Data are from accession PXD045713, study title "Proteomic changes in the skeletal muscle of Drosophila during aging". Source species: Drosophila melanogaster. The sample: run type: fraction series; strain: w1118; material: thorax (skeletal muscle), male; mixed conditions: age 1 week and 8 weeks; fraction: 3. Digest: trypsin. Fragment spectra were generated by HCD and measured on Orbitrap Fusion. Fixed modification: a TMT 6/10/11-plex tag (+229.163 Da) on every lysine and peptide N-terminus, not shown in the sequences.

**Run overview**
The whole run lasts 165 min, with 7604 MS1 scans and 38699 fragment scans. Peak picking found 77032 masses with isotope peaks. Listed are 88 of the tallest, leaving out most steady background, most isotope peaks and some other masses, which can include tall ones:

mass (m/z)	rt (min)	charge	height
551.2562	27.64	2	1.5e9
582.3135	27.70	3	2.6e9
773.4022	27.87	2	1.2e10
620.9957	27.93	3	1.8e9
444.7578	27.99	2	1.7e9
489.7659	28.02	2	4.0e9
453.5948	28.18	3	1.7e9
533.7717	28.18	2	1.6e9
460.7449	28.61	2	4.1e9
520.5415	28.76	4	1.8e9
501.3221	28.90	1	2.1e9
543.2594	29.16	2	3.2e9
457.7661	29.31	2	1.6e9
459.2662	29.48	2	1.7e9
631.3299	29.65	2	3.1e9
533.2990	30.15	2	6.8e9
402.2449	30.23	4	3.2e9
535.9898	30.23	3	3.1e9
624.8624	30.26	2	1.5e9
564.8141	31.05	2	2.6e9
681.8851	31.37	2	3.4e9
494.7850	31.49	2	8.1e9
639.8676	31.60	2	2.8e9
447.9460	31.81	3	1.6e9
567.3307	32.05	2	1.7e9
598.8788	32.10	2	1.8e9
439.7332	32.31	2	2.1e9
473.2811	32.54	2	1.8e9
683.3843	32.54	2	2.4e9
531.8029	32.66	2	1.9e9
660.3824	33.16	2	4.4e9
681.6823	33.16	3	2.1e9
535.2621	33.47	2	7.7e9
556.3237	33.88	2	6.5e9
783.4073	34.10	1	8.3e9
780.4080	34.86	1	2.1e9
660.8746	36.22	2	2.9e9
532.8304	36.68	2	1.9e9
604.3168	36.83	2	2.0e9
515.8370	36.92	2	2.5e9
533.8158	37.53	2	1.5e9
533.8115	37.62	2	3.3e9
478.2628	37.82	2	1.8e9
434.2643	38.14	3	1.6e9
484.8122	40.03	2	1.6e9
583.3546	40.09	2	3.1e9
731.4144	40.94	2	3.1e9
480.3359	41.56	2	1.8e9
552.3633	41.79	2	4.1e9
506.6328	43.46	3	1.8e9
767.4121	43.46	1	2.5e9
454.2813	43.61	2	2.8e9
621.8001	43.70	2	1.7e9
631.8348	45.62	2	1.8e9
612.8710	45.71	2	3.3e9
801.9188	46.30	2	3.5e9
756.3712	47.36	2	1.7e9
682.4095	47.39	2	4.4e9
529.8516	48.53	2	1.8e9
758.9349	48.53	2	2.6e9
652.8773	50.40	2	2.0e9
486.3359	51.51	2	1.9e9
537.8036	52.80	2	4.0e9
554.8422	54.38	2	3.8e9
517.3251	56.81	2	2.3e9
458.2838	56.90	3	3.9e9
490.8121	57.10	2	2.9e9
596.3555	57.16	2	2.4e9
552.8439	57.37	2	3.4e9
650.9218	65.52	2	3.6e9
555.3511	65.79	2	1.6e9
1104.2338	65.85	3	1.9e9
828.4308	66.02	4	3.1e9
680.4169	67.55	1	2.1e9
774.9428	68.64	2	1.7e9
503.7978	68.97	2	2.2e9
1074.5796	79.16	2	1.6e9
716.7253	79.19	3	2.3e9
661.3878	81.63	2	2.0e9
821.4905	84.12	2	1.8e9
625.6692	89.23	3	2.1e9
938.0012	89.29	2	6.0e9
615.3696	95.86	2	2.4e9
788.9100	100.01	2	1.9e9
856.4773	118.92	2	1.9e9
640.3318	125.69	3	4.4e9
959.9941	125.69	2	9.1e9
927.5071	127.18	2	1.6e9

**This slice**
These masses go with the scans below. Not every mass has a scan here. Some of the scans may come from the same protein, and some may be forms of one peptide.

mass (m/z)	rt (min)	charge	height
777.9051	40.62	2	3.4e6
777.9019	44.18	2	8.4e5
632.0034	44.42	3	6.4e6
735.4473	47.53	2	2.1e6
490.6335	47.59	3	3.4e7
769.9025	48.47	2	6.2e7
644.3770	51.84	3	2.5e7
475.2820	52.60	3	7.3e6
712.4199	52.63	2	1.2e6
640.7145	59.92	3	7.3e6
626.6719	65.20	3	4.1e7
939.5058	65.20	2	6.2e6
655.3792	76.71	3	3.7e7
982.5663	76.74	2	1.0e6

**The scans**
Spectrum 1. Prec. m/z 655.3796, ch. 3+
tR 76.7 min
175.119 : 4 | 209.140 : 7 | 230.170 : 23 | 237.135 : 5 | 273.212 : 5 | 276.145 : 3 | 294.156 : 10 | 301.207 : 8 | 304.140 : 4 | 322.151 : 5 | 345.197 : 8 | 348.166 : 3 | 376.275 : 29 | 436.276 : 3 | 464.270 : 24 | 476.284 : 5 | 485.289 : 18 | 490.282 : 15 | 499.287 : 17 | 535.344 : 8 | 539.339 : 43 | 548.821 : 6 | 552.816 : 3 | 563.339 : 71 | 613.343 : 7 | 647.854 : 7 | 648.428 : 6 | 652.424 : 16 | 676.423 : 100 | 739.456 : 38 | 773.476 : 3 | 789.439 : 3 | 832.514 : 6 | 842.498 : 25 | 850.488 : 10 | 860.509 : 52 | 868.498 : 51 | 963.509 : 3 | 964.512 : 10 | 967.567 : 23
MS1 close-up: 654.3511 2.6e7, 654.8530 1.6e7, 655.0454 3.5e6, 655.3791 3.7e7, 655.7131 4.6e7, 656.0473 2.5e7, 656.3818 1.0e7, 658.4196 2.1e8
First choice: AYVIPSHVESLYK
Conf.: confident
Other possibilities: none
Ion assignments:
376.28  y1
539.34  y2
652.42  y3
739.46  y4
868.50  y5
967.57  y6
552.82  y7(2+)
301.21  b1
464.27  b2
563.34  b3
676.42  b4
773.48  b5
860.51  b6
499.29  b7(2+)
548.82  b8(2+)
613.34  b9(2+)
850.49  y5-H2O
842.50  b6-H2O
490.28  b7-H2O(2+)
647.85  b10-H2O(2+)
273.21  a1
436.28  a2
535.34  a3
648.43  a4
832.51  a6
209.14  int HV-CO
237.14  int HV
304.14  int PSH-H2O
322.15  int PSH
230.17  intact tag

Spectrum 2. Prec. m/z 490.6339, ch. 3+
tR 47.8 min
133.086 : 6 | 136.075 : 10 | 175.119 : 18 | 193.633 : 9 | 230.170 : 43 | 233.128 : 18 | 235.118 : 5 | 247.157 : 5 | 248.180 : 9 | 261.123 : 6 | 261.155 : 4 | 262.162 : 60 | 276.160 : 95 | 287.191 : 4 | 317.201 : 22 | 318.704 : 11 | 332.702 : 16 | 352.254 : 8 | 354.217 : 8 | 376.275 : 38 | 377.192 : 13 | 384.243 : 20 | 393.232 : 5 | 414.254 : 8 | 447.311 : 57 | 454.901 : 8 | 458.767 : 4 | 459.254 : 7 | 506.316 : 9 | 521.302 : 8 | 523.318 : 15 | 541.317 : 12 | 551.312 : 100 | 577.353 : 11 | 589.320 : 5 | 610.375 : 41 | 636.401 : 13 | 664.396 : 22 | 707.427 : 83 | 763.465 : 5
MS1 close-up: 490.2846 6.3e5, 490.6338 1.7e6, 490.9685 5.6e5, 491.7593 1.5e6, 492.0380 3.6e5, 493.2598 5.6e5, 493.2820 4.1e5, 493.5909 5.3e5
First choice: SPHLVPYAK
Conf.: confident
Other possibilities: none
Ion assignments:
376.28  y1
447.31  y2
610.38  y3
707.43  y4
354.22  y4(2+)
577.35  y8(2+)
317.20  b1
414.25  b2
551.31  b3
276.16  b3(2+)
664.40  b4
332.70  b4(2+)
763.47  b5
523.32  a3
636.40  a4
233.13  int PY-CO
235.12  int PH
261.12  int PY
136.08  imm Y
230.17  intact tag

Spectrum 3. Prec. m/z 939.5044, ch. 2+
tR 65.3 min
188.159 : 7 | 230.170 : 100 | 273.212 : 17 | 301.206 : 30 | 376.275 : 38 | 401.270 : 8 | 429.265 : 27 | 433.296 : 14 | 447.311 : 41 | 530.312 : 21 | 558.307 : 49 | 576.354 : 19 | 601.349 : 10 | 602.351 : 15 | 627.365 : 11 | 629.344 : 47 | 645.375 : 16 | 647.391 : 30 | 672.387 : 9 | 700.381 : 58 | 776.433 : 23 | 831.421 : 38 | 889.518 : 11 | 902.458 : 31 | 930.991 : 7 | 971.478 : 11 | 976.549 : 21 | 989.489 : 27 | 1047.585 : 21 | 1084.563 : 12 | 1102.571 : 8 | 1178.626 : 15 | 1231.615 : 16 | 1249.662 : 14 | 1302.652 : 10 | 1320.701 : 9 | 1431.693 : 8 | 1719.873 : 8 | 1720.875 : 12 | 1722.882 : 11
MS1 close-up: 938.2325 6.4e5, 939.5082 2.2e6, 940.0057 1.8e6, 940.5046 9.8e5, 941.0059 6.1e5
First choice: AQEAAMASIEAEAK
Conf.: confident
Other possibilities: none
Ion assignments:
376.28  y1
447.31  y2
576.35  y3
647.39  y4
776.43  y5
889.52  y6
976.55  y7
1047.59  y8
1178.63  y9
1249.66  y10
1320.70  y11
301.21  b1
429.27  b2
558.31  b3
629.34  b4
700.38  b5
831.42  b6
902.46  b7
989.49  b8
1102.57  b9
1231.62  b10
1302.65  b11
1431.69  b12
971.48  b8-H2O
1084.56  b9-H2O
273.21  a1
401.27  a2
530.31  a3
601.35  a4
672.39  a5
930.99  p-NH3(2+)
230.17  intact tag

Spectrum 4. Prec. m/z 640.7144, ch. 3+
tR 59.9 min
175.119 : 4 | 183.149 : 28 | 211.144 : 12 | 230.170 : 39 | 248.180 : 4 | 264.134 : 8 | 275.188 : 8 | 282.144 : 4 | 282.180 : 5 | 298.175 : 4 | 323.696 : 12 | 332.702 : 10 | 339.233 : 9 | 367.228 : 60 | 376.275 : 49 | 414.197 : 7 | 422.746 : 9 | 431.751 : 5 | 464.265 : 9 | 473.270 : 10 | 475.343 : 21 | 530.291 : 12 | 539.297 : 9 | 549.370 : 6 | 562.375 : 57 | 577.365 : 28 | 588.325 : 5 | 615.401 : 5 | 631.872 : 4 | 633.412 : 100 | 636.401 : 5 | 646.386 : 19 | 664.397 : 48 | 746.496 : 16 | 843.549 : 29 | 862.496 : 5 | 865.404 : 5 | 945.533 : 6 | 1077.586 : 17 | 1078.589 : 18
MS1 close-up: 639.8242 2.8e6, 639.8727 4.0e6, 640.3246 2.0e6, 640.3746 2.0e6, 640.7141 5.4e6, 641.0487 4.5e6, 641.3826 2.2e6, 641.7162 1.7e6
First choice: HPLSPTTNPIASVK
Conf.: confident
Other possibilities: none
Ion assignments:
376.28  y1
475.34  y2
562.38  y3
633.41  y4
746.50  y5
843.55  y6
367.23  b1
577.37  b3
664.40  b4
332.70  b4(2+)
862.50  b6
431.75  b6(2+)
1077.59  b8
539.30  b8(2+)
615.40  y4-H2O
646.39  b4-H2O
323.70  b4-H2O(2+)
422.75  b6-H2O(2+)
945.53  b7-H2O
473.27  b7-H2O(2+)
530.29  b8-H2O(2+)
339.23  a1
549.37  a3
636.40  a4
183.15  int PL-CO
211.14  int PL
282.18  int PIA
298.18  int PLS
414.20  int PTTN
230.17  intact tag
1078.59  b8 13C

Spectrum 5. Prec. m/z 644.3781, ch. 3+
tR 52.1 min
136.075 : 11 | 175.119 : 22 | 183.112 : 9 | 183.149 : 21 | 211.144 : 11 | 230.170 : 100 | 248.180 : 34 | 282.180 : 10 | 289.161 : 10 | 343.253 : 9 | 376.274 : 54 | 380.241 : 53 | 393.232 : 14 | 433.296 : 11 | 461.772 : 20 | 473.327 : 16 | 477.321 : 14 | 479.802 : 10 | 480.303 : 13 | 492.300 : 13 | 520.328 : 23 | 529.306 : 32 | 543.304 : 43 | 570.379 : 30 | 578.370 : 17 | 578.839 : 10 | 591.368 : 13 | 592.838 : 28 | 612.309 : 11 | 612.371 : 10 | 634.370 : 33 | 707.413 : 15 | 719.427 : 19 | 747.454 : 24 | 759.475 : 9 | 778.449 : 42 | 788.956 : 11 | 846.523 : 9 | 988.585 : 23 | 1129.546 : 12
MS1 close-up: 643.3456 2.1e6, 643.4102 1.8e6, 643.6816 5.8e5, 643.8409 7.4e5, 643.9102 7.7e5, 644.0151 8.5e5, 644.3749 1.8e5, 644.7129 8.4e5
First choice: KGDYYVLNGSK
Conf.: confident
Other possibilities: none
Ion assignments:
376.27  y1
520.33  y3
634.37  y4
747.45  y5
846.52  y6
759.48  b3
380.24  b3(2+)
461.77  b4(2+)
543.30  b5(2+)
592.84  b6(2+)
136.08  imm Y
230.17  intact tag

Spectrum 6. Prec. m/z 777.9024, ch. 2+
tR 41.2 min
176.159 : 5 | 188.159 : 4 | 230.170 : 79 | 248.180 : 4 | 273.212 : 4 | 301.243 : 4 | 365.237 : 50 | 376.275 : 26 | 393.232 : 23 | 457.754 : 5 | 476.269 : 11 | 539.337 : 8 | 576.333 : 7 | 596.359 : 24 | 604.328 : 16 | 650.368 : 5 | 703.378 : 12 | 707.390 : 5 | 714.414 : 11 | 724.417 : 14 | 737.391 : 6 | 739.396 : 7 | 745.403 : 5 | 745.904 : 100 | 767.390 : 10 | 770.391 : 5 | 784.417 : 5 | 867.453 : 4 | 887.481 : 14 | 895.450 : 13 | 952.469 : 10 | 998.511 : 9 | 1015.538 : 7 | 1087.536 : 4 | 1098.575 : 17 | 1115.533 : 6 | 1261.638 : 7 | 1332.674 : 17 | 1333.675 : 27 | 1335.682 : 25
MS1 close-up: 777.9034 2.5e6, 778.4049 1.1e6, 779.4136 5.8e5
First choice: YM[+15.9949]QYQGYK
Conf.: confident
Other possibilities: none
Ion assignments:
376.28  y1
539.34  y2
596.36  y3
724.42  y4
887.48  y5
1015.54  y6
393.23  b1
707.39  y4-NH3
998.51  y6-NH3
1098.58  y7-CH4SO
476.27  b2-CH4SO
604.33  b3-CH4SO
767.39  b4-CH4SO
895.45  b5-CH4SO
952.47  b6-CH4SO
1115.53  b7-CH4SO
365.24  a1
745.90  p-CH4SO(2+)
230.17  intact tag

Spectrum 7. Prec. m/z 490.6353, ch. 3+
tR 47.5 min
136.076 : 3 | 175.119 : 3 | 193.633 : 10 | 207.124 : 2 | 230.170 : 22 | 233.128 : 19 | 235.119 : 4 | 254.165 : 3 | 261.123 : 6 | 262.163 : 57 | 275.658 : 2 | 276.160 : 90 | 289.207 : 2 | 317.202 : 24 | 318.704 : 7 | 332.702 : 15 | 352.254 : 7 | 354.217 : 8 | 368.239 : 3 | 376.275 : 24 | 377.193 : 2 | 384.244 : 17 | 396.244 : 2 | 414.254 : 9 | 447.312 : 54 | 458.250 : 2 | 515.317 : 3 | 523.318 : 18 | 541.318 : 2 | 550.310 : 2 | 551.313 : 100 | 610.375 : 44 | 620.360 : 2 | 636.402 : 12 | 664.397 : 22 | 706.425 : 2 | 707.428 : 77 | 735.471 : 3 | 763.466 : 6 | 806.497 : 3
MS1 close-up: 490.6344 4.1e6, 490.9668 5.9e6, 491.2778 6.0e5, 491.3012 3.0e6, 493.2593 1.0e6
The same precursor as scan 2 and at about the same time. Shared peaks include that scan's b4, b4(2+), b5, y1, y2, y3, y4 and y4(2+).
First choice: SPHLVPYAK
Conf.: confident
Other possibilities: none
Ion assignments:
376.28  y1
447.31  y2
610.38  y3
707.43  y4
354.22  y4(2+)
806.50  y5
317.20  b1
414.25  b2
551.31  b3
276.16  b3(2+)
664.40  b4
332.70  b4(2+)
763.47  b5
396.24  b2-H2O
289.21  a1
523.32  a3
636.40  a4
735.47  a5
207.12  int PH-CO
233.13  int PY-CO
235.12  int PH
261.12  int PY
136.08  imm Y
230.17  intact tag

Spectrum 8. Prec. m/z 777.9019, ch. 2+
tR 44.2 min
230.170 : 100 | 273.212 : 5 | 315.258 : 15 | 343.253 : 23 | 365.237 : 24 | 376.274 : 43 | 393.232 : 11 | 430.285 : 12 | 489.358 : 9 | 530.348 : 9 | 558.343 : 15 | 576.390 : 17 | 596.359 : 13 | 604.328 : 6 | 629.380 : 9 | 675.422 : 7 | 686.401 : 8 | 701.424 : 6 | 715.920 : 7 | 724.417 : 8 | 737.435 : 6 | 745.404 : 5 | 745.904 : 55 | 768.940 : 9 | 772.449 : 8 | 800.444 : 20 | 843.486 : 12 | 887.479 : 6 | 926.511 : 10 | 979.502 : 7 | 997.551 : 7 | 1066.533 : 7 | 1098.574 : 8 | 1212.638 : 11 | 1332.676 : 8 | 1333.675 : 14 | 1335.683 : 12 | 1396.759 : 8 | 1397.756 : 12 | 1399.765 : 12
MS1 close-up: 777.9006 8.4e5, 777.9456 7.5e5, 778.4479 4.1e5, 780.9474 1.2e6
The same precursor as scan 6, but 3 min later. Shared peaks include that scan's b1, y1, y3, y4 and y5.
First choice: YM[+15.9949]QYQGYK
Conf.: confident
Other possibilities: none
Ion assignments:
376.27  y1
596.36  y3
724.42  y4
887.48  y5
393.23  b1
1098.57  y7-CH4SO
604.33  b3-CH4SO
365.24  a1
745.90  p-CH4SO(2+)
230.17  intact tag

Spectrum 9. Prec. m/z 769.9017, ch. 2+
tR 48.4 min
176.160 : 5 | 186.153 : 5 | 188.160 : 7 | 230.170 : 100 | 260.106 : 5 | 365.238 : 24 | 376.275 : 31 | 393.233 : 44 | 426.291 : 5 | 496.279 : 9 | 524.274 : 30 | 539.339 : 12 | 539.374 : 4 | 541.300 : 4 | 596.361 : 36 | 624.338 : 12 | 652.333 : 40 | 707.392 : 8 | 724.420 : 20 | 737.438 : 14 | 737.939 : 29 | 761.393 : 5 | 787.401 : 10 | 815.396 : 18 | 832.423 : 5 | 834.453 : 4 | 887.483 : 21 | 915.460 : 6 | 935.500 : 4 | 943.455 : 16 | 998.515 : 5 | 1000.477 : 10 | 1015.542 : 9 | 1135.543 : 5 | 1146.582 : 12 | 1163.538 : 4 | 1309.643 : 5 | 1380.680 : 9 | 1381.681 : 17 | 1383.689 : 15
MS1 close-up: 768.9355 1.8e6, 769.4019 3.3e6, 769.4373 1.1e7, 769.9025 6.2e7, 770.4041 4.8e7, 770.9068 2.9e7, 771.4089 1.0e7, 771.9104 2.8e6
Relative to scan 8, the neutral mass is about 16.00 Da lighter. The peaks in common include scan 8's b1, y1, y3, y4 and y5.
First choice: YMQYQGYK
Conf.: probable
Other possibilities: none
Ion assignments:
376.28  y1
539.34  y2
596.36  y3
724.42  y4
887.48  y5
1015.54  y6
1146.58  y7
393.23  b1
524.27  b2
652.33  b3
815.40  b4
943.46  b5
1000.48  b6
1163.54  b7
707.39  y4-NH3
998.52  y6-NH3
365.24  a1
496.28  a2
624.34  a3
787.40  a4
915.46  a5
1135.54  a7
761.39  p-NH3(2+)
260.11  int MQ
230.17  intact tag

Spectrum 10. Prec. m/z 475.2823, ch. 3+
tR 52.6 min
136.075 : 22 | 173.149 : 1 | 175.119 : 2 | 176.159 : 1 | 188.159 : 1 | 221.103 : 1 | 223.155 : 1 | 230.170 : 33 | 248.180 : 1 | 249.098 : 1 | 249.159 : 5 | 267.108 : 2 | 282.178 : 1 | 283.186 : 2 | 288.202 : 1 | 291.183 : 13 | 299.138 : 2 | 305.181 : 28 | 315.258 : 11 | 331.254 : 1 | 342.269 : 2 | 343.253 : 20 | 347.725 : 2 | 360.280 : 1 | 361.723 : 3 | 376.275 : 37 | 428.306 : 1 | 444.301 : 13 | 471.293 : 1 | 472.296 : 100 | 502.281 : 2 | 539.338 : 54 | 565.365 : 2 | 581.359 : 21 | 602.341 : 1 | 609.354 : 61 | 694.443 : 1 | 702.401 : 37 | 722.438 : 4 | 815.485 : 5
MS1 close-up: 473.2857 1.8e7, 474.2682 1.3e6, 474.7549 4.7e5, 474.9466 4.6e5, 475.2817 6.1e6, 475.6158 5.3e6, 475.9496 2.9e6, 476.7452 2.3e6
First choice: IEHLYYK
Conf.: confident
Other possibilities: none
Ion assignments:
376.28  y1
539.34  y2
702.40  y3
815.49  y4
343.25  b1
472.30  b2
609.35  b3
305.18  b3(2+)
722.44  b4
361.72  b4(2+)
315.26  a1
444.30  a2
581.36  a3
694.44  a4
249.10  int EH-H2O
267.11  int EH
136.08  imm Y
230.17  intact tag

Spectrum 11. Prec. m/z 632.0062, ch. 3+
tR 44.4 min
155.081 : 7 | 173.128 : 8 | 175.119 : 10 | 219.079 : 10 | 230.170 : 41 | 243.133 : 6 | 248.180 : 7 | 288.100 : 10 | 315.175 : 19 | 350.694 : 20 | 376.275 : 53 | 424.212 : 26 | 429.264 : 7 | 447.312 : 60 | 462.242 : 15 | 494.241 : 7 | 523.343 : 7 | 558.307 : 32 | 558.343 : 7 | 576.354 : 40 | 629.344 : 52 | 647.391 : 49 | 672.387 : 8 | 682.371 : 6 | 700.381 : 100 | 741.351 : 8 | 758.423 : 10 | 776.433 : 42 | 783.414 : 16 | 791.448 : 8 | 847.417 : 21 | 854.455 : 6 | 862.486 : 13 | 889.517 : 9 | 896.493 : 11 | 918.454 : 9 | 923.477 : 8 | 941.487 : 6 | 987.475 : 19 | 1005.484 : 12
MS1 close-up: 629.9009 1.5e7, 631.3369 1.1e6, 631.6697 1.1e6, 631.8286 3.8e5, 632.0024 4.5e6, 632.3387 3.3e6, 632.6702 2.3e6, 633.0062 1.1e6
Compared with scan 3, the neutral mass is about 16.00 Da heavier. Recurring here: scan 3's b4, b5, y1, y2, y3, y4, y5 and y6. Shifted by that mass: scan 3's b6 to 847.42, b7 to 918.45, b8 to 1005.48.
First choice: AQEAAM[+15.9949]ASIEAEAK
Conf.: confident
Other possibilities: none
Ion assignments:
376.28  y1
447.31  y2
576.35  y3
647.39  y4
776.43  y5
889.52  y6
429.26  b2
558.31  b3
629.34  b4
700.38  b5
847.42  b6
918.45  b7
1005.48  b8
558.34  y3-H2O
758.42  y5-H2O
682.37  b5-H2O
783.41  b6-CH4SO
854.46  b7-CH4SO
941.49  b8-CH4SO
987.48  b8-H2O
672.39  a5
219.08  int AM[+15.9949]
243.13  int IE
230.17  intact tag

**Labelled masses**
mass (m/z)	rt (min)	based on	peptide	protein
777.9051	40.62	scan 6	YM[+15.9949]QYQGYK	RyR
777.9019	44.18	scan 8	YM[+15.9949]QYQGYK	RyR
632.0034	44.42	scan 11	AQEAAM[+15.9949]ASIEAEAK	RyR
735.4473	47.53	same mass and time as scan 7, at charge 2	SPHLVPYAK	RyR
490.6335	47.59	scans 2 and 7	SPHLVPYAK	RyR
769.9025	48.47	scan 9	YMQYQGYK	RyR
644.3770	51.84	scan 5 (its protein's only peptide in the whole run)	KGDYYVLNGSK	Ivd (rests on one peptide)
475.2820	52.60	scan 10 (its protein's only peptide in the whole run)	IEHLYYK	eIF3c (rests on one peptide)
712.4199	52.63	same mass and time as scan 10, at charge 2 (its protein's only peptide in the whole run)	IEHLYYK	eIF3c (rests on one peptide)
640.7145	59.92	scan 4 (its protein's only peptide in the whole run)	HPLSPTTNPIASVK	GH17801p (Q9VQ34) (rests on one peptide)
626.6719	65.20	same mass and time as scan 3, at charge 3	AQEAAMASIEAEAK	RyR
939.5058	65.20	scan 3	AQEAAMASIEAEAK	RyR
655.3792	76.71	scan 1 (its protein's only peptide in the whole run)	AYVIPSHVESLYK	Naprt (rests on one peptide)
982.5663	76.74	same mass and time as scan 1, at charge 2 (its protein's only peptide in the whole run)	AYVIPSHVESLYK	Naprt (rests on one peptide)

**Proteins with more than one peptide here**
- Scans 2, 3, 6, 7, 8, 9 and 11: 3 peptides of Ryanodine receptor (RyR, Q24498). These scans cover residues 1020-1028, 3028-3035 and 4600-4613 of its 5127 residues.